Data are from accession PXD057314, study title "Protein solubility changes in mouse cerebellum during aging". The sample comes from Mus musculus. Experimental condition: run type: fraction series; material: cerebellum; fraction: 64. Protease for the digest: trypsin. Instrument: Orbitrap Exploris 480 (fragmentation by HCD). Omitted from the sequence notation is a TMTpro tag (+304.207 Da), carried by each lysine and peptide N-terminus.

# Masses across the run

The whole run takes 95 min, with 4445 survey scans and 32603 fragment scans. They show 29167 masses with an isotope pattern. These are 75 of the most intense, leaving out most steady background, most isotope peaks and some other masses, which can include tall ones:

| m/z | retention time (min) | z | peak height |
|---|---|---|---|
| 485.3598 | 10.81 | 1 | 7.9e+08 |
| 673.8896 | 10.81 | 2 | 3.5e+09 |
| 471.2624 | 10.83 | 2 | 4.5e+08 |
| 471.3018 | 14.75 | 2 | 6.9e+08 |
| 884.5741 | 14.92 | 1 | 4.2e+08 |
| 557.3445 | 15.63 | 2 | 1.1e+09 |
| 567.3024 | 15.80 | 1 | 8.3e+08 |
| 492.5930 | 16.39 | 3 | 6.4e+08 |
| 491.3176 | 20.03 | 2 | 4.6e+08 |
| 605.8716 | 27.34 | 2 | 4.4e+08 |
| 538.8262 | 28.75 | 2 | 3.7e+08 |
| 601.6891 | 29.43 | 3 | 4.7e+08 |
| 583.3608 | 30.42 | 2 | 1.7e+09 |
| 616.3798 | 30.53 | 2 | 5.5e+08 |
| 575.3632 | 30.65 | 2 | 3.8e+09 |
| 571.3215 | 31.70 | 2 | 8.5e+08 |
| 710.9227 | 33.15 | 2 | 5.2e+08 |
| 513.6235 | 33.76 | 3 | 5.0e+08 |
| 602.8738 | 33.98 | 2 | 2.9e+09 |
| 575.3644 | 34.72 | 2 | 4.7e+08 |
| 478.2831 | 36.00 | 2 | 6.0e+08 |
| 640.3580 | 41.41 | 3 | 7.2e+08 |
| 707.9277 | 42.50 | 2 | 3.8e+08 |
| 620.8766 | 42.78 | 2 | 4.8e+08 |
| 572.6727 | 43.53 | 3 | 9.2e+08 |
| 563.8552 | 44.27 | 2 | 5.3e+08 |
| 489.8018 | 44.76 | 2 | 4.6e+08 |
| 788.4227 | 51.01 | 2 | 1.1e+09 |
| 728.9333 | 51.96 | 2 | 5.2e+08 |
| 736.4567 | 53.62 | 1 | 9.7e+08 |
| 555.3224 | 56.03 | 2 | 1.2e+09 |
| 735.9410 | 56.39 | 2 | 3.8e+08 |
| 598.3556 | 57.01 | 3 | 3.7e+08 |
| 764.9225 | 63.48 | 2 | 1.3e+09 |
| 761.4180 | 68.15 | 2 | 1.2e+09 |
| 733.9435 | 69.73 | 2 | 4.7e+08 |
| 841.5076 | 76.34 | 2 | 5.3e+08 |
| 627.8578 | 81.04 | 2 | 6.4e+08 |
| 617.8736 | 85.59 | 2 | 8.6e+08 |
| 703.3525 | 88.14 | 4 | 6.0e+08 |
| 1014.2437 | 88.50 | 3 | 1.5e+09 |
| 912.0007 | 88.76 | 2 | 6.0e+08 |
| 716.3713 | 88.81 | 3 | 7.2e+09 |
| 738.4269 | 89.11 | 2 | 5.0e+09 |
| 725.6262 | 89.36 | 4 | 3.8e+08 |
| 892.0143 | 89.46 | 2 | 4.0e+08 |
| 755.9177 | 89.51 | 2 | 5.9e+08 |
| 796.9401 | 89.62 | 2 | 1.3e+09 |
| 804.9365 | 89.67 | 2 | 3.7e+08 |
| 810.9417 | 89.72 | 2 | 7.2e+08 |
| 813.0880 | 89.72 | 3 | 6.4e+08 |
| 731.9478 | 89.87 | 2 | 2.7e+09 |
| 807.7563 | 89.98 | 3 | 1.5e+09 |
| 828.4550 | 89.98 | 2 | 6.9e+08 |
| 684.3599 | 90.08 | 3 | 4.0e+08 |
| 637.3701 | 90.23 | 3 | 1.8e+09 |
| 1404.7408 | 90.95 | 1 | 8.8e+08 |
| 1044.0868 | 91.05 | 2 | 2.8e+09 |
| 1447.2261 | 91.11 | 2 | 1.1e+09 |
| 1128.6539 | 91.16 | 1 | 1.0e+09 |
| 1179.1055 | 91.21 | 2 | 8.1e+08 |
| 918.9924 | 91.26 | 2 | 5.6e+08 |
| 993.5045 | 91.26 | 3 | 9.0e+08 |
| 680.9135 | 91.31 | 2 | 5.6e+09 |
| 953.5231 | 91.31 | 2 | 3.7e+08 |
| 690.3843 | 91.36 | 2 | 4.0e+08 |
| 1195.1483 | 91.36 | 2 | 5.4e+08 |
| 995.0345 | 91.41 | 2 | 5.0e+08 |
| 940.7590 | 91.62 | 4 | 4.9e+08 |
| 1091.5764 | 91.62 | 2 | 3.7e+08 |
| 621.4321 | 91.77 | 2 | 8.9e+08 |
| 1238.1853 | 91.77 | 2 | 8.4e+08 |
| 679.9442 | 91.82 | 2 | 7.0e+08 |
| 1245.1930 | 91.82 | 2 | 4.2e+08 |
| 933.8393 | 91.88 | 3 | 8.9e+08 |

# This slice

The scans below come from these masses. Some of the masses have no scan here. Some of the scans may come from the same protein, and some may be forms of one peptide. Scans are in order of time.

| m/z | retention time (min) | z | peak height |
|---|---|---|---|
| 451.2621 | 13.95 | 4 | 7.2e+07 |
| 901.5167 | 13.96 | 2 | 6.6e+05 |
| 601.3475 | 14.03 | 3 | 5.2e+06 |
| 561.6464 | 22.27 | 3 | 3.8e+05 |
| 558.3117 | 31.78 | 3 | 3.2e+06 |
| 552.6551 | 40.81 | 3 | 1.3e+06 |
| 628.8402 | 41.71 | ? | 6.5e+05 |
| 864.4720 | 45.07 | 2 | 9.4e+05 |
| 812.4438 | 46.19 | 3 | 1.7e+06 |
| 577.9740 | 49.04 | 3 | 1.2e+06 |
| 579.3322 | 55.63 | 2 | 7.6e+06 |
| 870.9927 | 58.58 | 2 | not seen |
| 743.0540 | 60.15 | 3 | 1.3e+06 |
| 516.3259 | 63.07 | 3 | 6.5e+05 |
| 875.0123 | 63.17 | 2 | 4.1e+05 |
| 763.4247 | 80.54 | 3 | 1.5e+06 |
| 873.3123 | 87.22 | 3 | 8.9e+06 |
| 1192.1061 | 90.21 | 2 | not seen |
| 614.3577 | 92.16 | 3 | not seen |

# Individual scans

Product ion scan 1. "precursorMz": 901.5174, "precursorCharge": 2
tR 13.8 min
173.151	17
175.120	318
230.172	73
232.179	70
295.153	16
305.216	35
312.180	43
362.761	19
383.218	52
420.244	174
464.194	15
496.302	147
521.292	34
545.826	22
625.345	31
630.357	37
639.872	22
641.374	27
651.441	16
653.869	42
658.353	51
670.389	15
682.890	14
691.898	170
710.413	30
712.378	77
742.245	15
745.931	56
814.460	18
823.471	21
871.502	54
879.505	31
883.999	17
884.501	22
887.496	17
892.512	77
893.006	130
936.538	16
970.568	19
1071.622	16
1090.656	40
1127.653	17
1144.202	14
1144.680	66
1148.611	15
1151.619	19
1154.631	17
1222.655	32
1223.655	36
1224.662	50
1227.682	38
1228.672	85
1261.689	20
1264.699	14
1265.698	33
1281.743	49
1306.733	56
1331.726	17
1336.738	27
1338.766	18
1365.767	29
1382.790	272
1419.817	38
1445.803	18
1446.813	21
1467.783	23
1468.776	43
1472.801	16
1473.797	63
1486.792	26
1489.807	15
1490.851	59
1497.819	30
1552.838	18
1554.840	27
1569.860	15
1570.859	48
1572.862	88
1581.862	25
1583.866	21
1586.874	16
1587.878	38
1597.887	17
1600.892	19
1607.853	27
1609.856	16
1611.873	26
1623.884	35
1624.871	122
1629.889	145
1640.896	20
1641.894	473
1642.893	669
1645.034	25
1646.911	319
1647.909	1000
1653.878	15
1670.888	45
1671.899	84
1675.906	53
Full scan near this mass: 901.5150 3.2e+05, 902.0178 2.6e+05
Peak assignments:
ion	m/z
y1	175.120
y2-17	295.153
intact tag	305.216
y2	312.180
y3	383.218
b1	420.244
y4	496.302
b2	521.292
y5	625.345
a3	630.357
y8^2	641.374
b6^2	653.869
b3	658.353
y9-18^2	682.890
y9^2	691.898
b7^2	710.413
y6	712.378
b8^2	745.931
b9^2	814.460
parent-18^2	892.512
parent-17^2	893.006
b4	1090.656
y7-17	1127.653
y7	1144.680
y8	1281.743
b6	1306.733
y9-17	1365.767
y9	1382.790
b7	1419.817
b8	1490.851
Best hit: DTHKSEIAHR (secure)
Source protein: Albumin (ALB, P02769, Bos taurus), a common contaminant

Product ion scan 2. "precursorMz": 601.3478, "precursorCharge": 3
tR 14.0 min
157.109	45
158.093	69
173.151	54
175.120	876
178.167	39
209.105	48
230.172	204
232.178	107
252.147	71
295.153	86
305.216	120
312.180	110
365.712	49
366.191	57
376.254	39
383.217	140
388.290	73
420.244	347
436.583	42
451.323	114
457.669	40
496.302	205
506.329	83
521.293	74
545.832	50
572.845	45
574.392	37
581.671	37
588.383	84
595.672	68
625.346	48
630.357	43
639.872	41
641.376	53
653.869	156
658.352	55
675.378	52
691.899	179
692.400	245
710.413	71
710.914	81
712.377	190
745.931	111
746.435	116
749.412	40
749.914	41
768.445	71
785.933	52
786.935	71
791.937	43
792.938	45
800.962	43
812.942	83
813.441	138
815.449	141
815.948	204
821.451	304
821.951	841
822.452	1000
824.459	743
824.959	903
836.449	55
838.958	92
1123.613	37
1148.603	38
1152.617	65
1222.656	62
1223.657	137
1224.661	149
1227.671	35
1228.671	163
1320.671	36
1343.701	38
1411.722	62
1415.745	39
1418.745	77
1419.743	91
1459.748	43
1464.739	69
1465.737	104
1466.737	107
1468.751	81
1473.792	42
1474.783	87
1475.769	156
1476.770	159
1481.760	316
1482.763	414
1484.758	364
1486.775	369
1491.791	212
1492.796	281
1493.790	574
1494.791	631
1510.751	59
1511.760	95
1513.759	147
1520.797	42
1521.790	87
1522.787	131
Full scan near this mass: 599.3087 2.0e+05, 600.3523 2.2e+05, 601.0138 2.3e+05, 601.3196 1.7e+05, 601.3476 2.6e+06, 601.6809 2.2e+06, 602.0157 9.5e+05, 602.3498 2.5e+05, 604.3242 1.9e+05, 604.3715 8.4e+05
The same neutral mass as scan 1, in a different charge state and at about the same time. The peaks in common include that scan's y1, y2, y3, y4, y5, y6, y8^2 and y9^2.
Peak assignments:
ion	m/z
y1-18	157.109
y1-17	158.093
y1	175.120
y2-17	295.153
intact tag	305.216
y2	312.180
y3-17	366.191
y3	383.217
b1	420.244
y4	496.302
b2	521.293
b4^2	545.832
y7^2	572.845
parent-17^3	595.672
y5	625.346
a3	630.357
y8^2	641.376
b6^2	653.869
b3	658.352
y9^2	691.899
y9^2 M+1	692.400
b7^2	710.413
b7^2 M+1	710.914
y6	712.377
b8^2	745.931
b8^2 M+1	746.435
Best hit: DTHKSEIAHR (secure)
Source protein: Albumin (ALB, P02769, Bos taurus), a common contaminant

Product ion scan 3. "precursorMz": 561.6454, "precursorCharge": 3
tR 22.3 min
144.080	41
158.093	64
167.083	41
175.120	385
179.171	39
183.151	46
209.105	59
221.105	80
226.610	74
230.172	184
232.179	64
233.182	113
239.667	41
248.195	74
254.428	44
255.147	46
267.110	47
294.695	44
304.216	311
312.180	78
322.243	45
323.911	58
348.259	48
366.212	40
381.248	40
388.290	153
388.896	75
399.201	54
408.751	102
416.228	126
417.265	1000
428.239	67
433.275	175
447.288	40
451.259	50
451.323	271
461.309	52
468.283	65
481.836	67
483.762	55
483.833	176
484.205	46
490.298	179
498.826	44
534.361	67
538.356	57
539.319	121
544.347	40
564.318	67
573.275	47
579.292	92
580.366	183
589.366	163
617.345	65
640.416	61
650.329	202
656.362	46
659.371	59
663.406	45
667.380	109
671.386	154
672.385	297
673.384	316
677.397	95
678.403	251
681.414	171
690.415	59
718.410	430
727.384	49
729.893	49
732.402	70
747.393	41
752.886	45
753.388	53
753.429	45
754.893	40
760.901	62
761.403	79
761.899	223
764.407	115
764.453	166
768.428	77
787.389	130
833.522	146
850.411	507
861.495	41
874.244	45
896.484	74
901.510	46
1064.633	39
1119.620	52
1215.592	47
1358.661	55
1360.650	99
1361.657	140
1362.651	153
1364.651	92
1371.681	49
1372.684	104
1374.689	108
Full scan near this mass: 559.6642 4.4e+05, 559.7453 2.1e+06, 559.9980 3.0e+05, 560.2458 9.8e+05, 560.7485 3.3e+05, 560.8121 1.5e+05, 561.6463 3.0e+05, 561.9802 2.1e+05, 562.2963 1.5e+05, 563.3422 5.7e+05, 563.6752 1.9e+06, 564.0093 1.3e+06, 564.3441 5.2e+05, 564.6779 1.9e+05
Peak assignments:
ion	m/z
y1-17	158.093
y1	175.120
y2^2	304.216
y4-17^2	408.751
y4^2	417.265
b1	433.275
b2	564.318
y4	833.522
b5	850.411
y7	1119.620
Best hit: QMNGDPEKR (uncertain)
Source protein: Partitioning defective 3 homolog (Pard3, Q99NH2), if the peptide is right

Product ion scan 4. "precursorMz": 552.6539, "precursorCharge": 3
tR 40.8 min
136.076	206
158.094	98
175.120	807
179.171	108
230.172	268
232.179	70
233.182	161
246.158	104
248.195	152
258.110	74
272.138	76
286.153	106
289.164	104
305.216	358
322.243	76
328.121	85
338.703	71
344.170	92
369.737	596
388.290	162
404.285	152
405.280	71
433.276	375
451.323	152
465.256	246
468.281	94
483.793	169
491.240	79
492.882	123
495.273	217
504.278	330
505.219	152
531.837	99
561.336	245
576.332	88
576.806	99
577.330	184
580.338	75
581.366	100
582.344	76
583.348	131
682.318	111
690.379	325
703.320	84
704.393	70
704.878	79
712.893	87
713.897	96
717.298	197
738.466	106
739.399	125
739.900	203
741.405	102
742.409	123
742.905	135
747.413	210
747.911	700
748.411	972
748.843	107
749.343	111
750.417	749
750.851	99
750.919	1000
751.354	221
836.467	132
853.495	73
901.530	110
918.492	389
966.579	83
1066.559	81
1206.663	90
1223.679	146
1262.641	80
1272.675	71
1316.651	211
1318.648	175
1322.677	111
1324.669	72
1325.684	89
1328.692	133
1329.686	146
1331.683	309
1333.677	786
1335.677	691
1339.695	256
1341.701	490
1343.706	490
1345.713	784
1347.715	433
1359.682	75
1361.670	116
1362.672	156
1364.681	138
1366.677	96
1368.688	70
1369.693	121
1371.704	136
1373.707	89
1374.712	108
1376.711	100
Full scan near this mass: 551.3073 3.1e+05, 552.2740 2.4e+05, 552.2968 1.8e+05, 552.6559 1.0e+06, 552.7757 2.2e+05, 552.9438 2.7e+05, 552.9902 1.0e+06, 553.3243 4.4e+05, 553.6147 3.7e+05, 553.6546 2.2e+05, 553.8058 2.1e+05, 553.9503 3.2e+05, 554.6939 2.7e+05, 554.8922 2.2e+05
Peak assignments:
ion	m/z
y1-17	158.094
y1	175.120
intact tag	305.216
y3^2	369.737
a1	405.280
b1	433.276
y5^2	483.793
b2	561.336
b3	690.379
y3	738.466
y4-17	836.467
y4	853.495
b5	918.492
y5	966.579
y7-17	1206.663
y7	1223.679
Best hit: QQEIDMKR (secure)
Source protein: Unconventional myosin-VI (Myo6, Q64331)

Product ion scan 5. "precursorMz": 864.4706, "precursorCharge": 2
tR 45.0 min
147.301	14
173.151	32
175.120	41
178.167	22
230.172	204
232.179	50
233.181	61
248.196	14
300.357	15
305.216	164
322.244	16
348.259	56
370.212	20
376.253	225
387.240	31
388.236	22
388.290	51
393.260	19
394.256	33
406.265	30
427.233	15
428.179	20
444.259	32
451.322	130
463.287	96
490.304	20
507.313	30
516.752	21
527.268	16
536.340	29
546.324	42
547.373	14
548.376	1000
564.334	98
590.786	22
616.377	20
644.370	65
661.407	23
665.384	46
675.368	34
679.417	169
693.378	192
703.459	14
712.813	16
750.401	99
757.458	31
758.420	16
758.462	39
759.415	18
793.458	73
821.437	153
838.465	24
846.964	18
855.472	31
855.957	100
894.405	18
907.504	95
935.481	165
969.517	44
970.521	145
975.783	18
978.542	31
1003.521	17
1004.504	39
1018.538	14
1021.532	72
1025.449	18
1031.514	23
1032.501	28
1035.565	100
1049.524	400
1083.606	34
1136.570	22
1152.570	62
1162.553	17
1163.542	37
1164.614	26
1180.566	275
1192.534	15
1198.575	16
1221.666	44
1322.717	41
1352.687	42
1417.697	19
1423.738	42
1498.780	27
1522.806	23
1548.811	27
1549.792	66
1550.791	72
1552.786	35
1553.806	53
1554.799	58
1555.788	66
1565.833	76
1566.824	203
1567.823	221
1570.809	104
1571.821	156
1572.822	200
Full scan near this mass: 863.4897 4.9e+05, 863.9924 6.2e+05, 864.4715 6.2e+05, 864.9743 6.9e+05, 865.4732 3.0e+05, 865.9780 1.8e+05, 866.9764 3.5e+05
Peak assignments:
ion	m/z
intact tag	305.216
a1	348.259
b1	376.253
y1	451.322
b2	463.287
a3	536.340
b3-18	546.324
y2	548.376
b3	564.334
y3-18	661.407
a4	665.384
b4-18	675.368
y3	679.417
b4	693.378
b5	750.401
y4	793.458
b6	821.437
parent-18^2	855.472
parent-17^2	855.957
y5	907.504
b7	935.481
y6	978.542
y7-17	1018.538
a8	1021.532
b8-18	1031.514
b8-17	1032.501
y7	1035.565
b8	1049.524
a9	1152.570
b9-18	1162.553
b9-17	1163.542
y8	1164.614
b9	1180.566
y10	1352.687
Best hit: ASTEGANNMPK (secure)
Source protein: Excitatory amino acid transporter 2 (Slc1a2, P43006)

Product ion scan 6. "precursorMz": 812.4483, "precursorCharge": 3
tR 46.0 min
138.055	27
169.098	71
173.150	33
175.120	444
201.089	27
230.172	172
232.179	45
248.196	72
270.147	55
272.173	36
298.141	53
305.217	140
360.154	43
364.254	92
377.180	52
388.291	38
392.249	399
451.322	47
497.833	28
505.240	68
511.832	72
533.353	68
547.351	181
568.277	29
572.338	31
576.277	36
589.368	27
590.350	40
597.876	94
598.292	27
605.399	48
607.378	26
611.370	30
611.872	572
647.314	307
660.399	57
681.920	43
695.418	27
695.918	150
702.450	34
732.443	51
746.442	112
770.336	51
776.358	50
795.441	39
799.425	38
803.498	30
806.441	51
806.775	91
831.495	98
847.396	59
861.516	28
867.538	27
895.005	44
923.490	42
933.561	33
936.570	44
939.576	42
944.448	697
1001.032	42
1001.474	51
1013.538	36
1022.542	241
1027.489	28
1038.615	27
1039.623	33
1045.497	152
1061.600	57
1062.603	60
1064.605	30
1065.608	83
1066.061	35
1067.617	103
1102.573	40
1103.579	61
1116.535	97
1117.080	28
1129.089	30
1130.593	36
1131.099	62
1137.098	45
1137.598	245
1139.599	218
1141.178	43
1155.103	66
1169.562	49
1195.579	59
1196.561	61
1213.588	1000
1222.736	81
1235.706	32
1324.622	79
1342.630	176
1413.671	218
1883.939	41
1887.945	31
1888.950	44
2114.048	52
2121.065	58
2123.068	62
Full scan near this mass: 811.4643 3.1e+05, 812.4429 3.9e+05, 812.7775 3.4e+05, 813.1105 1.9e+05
Peak assignments:
ion	m/z
internal PA	169.098
y1	175.120
internal AE	201.089
internal PAT	270.147
internal AEP	298.141
intact tag	305.217
y3-17	360.154
a1	364.254
y3	377.180
b1	392.249
y4	505.240
b4^2	511.832
b5^2	547.351
internal PAEAAQ	568.277
b3-18	572.338
y5	576.277
b3	590.350
y12-18^2	598.292
internal TKA	605.399
b6^2	611.872
y6	647.314
b7^2	660.399
b8^2	695.918
internal PTKA	702.450
b9^2	746.442
y7	776.358
parent-18^3	806.441
parent-17^3	806.775
internal PTKAE	831.495
y8	847.396
b12^2	895.005
y15^2	923.490
y9	944.448
y17-18^2	1013.538
y17^2	1022.542
y10-18	1027.489
y10	1045.497
y11	1116.535
b17^2	1131.099
y12-18	1195.579
y12-17	1196.561
y12	1213.588
b6	1222.736
y13-18	1324.622
y13	1342.630
y14	1413.671
Best hit: SPTKAEPATPAEAAQSDR (secure)
Source protein: Myb-binding protein 1A (Mybbp1a, Q7TPV4)

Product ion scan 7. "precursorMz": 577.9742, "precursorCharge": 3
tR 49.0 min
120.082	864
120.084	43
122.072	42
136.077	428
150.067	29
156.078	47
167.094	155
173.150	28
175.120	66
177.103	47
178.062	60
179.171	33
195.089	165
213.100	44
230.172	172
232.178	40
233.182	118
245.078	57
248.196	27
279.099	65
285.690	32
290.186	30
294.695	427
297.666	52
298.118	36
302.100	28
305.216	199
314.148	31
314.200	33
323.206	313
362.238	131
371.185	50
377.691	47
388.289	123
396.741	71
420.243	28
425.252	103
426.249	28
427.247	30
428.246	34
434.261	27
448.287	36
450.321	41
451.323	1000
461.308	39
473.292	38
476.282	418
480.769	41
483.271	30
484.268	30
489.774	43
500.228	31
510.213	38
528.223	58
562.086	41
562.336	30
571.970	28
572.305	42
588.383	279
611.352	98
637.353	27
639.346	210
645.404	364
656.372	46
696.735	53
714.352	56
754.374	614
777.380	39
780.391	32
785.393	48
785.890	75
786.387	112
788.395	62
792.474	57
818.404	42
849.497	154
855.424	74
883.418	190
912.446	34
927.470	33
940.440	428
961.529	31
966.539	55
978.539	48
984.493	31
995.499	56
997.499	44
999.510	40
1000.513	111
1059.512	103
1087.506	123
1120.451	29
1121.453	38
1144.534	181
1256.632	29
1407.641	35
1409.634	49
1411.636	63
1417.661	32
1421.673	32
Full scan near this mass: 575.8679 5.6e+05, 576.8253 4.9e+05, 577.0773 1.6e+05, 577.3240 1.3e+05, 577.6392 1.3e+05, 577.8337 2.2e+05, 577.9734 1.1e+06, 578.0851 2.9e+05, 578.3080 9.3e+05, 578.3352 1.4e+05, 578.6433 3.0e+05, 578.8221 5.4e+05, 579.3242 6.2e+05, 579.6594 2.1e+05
Peak assignments:
ion	m/z
immonium F	120.082
immonium Y	136.077
internal GH-28	167.094
internal GH	195.089
internal DE	245.078
internal YD	279.099
y2^2	294.695
internal DEG	302.100
intact tag	305.216
y3^2	323.206
b1	362.238
y4^2	396.741
y5^2	425.252
a2	448.287
y1	451.323
b2	476.282
y6-18^2	480.769
y6^2	489.774
parent-18^3	571.970
parent-18^3 M+1	572.305
y2	588.383
a3	611.352
b3	639.346
y3	645.404
b4	754.374
y4	792.474
y5	849.497
a5	855.424
b5	883.418
a6	912.446
b6	940.440
y6	978.539
a7	1059.512
b7	1087.506
b8	1144.534
y8	1256.632
Best hit: GNYDEGFGHK (secure)
Source protein: LIM domain and actin-binding protein 1 (Lima1, Q9ERG0) (or a close relative)

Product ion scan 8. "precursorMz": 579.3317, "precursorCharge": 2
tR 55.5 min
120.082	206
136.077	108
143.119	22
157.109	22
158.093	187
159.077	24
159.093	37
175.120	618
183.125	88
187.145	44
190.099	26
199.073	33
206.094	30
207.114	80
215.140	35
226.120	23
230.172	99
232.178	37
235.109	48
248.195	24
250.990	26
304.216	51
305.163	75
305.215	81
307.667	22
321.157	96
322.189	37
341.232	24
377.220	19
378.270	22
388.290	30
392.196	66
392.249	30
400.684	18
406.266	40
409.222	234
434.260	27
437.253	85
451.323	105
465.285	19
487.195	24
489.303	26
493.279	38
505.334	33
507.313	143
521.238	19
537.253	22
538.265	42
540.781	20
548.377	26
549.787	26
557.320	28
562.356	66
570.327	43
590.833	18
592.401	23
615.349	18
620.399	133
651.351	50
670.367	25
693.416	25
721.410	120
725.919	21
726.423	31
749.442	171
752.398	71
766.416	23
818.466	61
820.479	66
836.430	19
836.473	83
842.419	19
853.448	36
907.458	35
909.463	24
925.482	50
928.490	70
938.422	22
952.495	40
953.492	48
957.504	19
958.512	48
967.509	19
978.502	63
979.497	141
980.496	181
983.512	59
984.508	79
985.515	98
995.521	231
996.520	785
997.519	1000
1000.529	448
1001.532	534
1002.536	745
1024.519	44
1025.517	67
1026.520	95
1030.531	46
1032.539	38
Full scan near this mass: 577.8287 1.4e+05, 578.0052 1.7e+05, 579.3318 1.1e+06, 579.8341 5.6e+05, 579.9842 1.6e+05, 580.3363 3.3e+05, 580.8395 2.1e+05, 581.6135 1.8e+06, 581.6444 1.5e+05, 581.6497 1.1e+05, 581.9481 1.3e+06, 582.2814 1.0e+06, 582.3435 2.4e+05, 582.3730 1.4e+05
Peak assignments:
ion	m/z
immonium F	120.082
y1-18	157.109
y1-17	158.093
y1	175.120
y2-17	305.163
intact tag	305.215
y2	322.189
a1	378.270
y3-17	392.196
b1	406.266
y3	409.222
b2-18	489.303
b2	507.313
y4-17	521.238
y4	538.265
parent-18^2	570.327
a3	592.401
b3	620.399
y5	651.351
b4	749.442
y6	752.398
b5-18	818.466
b5	836.473
Best hit: TTIESFR (favoured) / TTLESFR (outside chance)
Mass alone cannot separate the I and L versions.
Source protein: Palmitoyltransferase ZDHHC20 (Zdhhc20, Q5Y5T1) (or a close relative)

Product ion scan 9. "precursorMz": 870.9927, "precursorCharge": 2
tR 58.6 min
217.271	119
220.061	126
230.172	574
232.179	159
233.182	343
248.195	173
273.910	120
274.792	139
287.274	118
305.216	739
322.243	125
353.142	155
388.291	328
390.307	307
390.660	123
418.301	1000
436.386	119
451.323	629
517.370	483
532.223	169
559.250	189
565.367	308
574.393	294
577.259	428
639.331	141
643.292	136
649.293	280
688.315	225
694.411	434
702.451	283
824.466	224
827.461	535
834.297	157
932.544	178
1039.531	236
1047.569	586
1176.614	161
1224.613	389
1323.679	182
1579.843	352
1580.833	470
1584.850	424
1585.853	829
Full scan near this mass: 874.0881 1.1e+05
Peak assignments:
ion	m/z
intact tag	305.216
a1	390.307
b1	418.301
y1	451.323
b2	517.370
y2	565.367
b3	574.393
y3	694.411
b4	702.451
b6	932.544
y6	1039.531
b7	1047.569
b8	1176.614
y8	1224.613
y9	1323.679
Best hit: LVGQTEDENK (secure)
Source protein: Zinc finger and BTB domain-containing protein 44 (Zbtb44, Q8R0A2)

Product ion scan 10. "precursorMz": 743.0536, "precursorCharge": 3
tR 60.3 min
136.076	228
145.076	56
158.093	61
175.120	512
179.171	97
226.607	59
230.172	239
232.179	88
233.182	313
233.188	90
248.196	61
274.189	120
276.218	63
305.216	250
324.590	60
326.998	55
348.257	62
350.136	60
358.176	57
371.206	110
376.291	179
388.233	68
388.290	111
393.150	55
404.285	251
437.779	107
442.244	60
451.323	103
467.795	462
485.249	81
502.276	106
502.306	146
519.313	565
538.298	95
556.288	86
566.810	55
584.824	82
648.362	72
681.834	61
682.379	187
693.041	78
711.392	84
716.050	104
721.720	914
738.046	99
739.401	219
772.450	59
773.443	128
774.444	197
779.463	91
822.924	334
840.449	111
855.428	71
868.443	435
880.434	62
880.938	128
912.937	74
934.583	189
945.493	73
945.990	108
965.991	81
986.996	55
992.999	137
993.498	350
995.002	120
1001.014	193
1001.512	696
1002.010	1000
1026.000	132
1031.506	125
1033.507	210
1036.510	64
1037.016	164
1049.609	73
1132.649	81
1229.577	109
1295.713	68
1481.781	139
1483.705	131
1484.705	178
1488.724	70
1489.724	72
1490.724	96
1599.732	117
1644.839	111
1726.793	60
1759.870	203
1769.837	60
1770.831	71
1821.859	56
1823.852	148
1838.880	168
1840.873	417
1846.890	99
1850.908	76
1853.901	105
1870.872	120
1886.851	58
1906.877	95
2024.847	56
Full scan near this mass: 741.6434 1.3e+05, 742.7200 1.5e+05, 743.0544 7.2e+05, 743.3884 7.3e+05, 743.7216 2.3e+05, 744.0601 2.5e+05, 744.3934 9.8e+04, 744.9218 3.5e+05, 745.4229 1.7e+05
Peak assignments:
ion	m/z
immonium Y	136.076
y1-17	158.093
y1	175.120
y2	274.189
intact tag	305.216
internal YGE	350.136
y3-17	371.206
a1	376.291
y3	388.233
b1	404.285
y5^2	467.795
y4-17	485.249
y4	502.276
b2	519.313
b3	682.379
parent-64^3	721.720
b4	739.401
a5	840.449
b5	868.443
y5	934.583
b6	1031.506
y6	1049.609
y7-64	1132.649
b8-64	1229.577
y8-64	1295.713
y10-64	1481.781
y11-64	1644.839
y12-64	1759.870
y12	1823.852
Best hit: VDYGEYM(ox)DKNNVR (secure)
Source protein: Single-stranded DNA-binding protein, mitochondrial (Ssbp1, Q9CYR0)

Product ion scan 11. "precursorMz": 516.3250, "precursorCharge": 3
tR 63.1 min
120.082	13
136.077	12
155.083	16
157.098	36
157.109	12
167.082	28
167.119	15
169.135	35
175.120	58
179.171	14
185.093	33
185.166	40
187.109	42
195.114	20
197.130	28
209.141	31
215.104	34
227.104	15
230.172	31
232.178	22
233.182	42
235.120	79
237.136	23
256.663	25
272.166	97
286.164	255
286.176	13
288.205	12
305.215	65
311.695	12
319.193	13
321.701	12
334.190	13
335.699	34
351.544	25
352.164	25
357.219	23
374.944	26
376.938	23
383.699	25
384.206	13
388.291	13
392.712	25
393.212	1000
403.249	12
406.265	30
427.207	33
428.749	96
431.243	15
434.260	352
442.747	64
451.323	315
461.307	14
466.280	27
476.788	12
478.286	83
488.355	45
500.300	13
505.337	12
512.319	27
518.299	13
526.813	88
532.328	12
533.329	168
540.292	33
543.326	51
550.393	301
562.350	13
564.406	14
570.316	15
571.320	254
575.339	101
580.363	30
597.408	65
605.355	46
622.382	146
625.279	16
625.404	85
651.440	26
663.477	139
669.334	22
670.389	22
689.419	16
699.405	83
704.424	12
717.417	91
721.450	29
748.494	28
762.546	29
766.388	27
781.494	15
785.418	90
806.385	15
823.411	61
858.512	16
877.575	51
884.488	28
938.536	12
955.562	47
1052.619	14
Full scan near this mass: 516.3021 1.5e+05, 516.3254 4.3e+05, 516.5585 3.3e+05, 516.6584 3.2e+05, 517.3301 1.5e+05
Peak assignments:
ion	m/z
internal VD-28	187.109
internal HV-28	209.141
internal VD	215.104
internal HV	237.136
b2^2	286.164
intact tag	305.215
b3^2	335.699
internal HVD	352.164
b4-18^2	384.206
b4^2	393.212
a1	406.265
b1	434.260
b5^2	442.747
y1	451.323
a2	543.326
y2	550.393
b2	571.320
y3	663.477
b3	670.389
y4	762.546
b4	785.418
y5	877.575
b5	884.488
Best hit: EHVDVIVK (secure)
Source protein: Protein RRP5 homolog (Pdcd11, Q6NS46)

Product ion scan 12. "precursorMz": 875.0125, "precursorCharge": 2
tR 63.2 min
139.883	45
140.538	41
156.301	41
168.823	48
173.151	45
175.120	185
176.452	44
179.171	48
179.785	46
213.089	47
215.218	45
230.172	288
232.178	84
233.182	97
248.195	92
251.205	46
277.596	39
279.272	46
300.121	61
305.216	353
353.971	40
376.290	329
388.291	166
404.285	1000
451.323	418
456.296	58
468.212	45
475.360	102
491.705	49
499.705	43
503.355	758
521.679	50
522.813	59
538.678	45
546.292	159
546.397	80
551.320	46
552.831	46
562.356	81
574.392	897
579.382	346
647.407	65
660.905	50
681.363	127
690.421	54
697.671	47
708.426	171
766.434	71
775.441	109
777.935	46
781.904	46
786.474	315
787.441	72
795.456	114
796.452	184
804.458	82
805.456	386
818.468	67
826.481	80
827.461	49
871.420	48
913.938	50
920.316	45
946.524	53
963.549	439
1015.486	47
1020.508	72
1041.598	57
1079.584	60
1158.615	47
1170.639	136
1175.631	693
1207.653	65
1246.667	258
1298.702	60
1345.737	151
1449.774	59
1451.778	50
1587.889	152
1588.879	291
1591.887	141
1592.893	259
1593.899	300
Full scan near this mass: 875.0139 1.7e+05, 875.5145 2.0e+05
Peak assignments:
ion	m/z
internal PD	213.089
internal PDS	300.121
intact tag	305.216
a1	376.290
b1	404.285
y1	451.323
internal PDSPA	468.212
a2	475.360
b2	503.355
a3	546.397
y2-17	562.356
b3	574.392
y2	579.382
y3-18	690.421
y3	708.426
b5	786.474
y6-17	946.524
y6	963.549
b8	1041.598
b9	1170.639
y8	1175.631
y9	1246.667
b10	1298.702
y10	1345.737
Best hit: VVAPDSPAEQK (secure)
Source protein: Pecanex-like protein 2 (Pcnx2, Q5DU28)

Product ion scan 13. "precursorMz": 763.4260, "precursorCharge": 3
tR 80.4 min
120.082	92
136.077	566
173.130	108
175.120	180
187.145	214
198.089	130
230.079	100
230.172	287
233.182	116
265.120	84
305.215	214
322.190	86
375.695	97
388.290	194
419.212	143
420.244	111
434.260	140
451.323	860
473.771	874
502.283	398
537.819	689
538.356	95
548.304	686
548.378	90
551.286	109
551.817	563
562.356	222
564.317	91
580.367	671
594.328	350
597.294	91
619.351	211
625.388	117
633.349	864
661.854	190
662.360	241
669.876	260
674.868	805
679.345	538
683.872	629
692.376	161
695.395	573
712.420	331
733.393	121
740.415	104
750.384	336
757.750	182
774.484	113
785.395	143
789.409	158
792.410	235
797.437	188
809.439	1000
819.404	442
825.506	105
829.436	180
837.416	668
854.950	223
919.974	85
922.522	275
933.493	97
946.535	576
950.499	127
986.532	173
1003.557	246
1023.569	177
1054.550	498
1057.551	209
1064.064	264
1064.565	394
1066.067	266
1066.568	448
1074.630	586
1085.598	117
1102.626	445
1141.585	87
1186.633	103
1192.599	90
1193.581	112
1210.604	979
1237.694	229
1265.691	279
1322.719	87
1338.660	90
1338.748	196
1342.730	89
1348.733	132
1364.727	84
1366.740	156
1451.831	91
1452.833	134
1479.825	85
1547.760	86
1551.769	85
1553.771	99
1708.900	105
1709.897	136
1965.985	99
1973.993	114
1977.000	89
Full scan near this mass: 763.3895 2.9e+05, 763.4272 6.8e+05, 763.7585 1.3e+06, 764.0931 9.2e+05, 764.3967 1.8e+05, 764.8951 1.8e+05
Peak assignments:
ion	m/z
immonium Y	136.077
internal ND	230.079
internal YT	265.120
intact tag	305.215
y1	451.323
b6^2	473.771
b7^2	502.283
b8^2	551.817
y2-18	562.356
y2	580.367
b9^2	633.349
b10-18^2	674.868
b10^2	683.872
y3	695.395
b11^2	740.415
parent-17^3	757.750
b4	774.484
y4-17	792.410
b12^2	797.437
y4	809.439
b13^2	854.950
y5	922.522
b6	946.535
b7-17	986.532
b7	1003.557
y6	1023.569
a8	1074.630
b8-17	1085.598
b8	1102.626
y7	1186.633
a9	1237.694
b9	1265.691
a10	1338.748
y9	1342.730
b10-18	1348.733
b10	1366.740
a11	1451.831
a11 M+1	1452.833
b11	1479.825
b13	1708.900
b13 M+1	1709.897
Best hit: LRAEGDGVYTLNDEK (secure)
Source protein: Haptoglobin (Hp, Q61646)

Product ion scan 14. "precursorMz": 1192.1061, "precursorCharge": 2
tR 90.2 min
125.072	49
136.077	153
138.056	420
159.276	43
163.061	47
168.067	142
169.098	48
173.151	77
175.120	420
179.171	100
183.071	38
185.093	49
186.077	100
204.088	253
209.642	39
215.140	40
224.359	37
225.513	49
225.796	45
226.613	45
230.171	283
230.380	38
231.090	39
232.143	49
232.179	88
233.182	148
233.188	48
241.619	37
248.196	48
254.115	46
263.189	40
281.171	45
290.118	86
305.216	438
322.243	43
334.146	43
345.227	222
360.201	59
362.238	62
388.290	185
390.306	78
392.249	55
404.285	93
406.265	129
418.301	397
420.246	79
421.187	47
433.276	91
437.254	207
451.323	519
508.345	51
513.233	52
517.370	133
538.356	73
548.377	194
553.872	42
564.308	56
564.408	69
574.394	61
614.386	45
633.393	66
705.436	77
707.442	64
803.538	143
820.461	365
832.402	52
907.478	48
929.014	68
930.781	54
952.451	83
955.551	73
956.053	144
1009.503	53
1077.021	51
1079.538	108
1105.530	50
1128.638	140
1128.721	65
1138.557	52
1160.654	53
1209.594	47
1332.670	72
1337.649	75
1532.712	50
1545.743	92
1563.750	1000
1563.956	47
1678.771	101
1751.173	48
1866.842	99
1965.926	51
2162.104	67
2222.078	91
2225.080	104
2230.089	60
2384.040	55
Peak assignments:
ion	m/z
immonium Y	136.077
y1	175.120
intact tag	305.216
a1	390.306
b1	418.301
y3	437.254
internal PEQAS	513.233
b2	517.370
b3	574.394
b4	705.436
b5	820.461
y8	952.451
y10	1138.557
y11	1209.594
y12	1337.649
y14-18	1545.743
y14	1563.750
y15	1678.771
y17	1866.842
y18	1965.926
Best hit: LVGMDPEQASVANQSDYVR (secure)
Source protein: Palmitoyltransferase ZDHHC20 (Zdhhc20, Q5Y5T1)

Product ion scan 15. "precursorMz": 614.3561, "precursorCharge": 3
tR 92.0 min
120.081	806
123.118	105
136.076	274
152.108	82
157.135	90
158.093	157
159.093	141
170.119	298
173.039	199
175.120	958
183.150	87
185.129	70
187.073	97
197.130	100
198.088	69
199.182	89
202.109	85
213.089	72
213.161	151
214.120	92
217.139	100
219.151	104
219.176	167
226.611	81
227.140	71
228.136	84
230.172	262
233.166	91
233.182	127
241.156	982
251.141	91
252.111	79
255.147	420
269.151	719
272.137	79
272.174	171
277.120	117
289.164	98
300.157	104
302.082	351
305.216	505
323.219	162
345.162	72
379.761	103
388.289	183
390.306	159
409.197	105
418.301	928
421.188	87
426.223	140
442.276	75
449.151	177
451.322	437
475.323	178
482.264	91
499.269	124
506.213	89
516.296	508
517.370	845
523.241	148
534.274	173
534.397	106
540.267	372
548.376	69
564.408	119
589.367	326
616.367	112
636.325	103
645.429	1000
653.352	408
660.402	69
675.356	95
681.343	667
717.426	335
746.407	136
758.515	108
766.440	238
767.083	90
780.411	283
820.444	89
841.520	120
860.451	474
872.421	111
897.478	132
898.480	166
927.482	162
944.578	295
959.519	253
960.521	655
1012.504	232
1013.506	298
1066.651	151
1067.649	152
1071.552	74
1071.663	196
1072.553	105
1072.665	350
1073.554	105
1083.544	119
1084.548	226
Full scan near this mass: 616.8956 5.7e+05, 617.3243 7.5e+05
Peak assignments:
ion	m/z
y1-17	158.093
y1	175.120
y2-17	272.137
y2	289.164
internal LAD	300.157
intact tag	305.216
a1	390.306
y3-17	409.197
b1	418.301
y3	426.223
b2	517.370
y4-17	523.241
y4	540.267
y5-17	636.325
b3	645.429
y5	653.352
b4	758.515
y6	766.440
y7	897.478
b6	944.578
y8	1012.504
y9	1083.544
Best hit: LVQLADMLLNHNR (secure)
Source protein: Myb-binding protein 1A (Mybbp1a, Q7TPV4)

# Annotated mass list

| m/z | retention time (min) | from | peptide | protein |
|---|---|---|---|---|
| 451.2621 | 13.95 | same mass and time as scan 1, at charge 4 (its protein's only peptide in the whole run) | DTHKSEIAHR | ALB of Bos taurus, a contaminant (rests on one peptide) |
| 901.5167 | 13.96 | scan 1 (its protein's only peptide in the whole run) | DTHKSEIAHR | ALB of Bos taurus, a contaminant (rests on one peptide) |
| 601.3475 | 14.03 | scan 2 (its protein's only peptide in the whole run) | DTHKSEIAHR | ALB of Bos taurus, a contaminant (rests on one peptide) |
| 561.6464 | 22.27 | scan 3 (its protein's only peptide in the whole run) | QMNGDPEKR (only a guess) | Pard3, if the peptide is right (rests on one peptide) |
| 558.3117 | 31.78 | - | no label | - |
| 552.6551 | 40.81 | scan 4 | QQEIDMKR | Myo6 |
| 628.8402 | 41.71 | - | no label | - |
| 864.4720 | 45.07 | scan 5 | ASTEGANNMPK | Slc1a2 |
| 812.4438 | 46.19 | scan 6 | SPTKAEPATPAEAAQSDR | Mybbp1a |
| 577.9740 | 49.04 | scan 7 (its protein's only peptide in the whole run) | GNYDEGFGHK | Lima1 (or a close relative) (rests on one peptide) |
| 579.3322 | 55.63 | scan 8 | TTIESFR (I or L uncertain) | Zdhhc20 (or a close relative) |
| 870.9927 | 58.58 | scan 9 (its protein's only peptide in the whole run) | LVGQTEDENK | Zbtb44 (rests on one peptide) |
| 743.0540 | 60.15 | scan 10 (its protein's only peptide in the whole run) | VDYGEYM(ox)DKNNVR | Ssbp1 (rests on one peptide) |
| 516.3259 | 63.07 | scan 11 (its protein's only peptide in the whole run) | EHVDVIVK | Pdcd11 (rests on one peptide) |
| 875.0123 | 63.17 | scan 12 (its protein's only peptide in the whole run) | VVAPDSPAEQK | Pcnx2 (rests on one peptide) |
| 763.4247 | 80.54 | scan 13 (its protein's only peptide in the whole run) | LRAEGDGVYTLNDEK | Hp (rests on one peptide) |
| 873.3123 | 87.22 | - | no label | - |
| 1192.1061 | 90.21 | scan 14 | LVGMDPEQASVANQSDYVR | Zdhhc20 |
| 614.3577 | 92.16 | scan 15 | LVQLADMLLNHNR | Mybbp1a |

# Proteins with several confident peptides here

- Scans 6 and 15: 2 peptides of Myb-binding protein 1A (Mybbp1a, Q7TPV4). These scans cover residues 6-23 and 543-555 of its 1344 residues.
- Scans 8 and 14: 2 peptides of Palmitoyltransferase ZDHHC20 (Zdhhc20, Q5Y5T1). These scans cover residues 255-261 and 311-329 of its 380 residues. 1 of the peptides could also come from a close relative.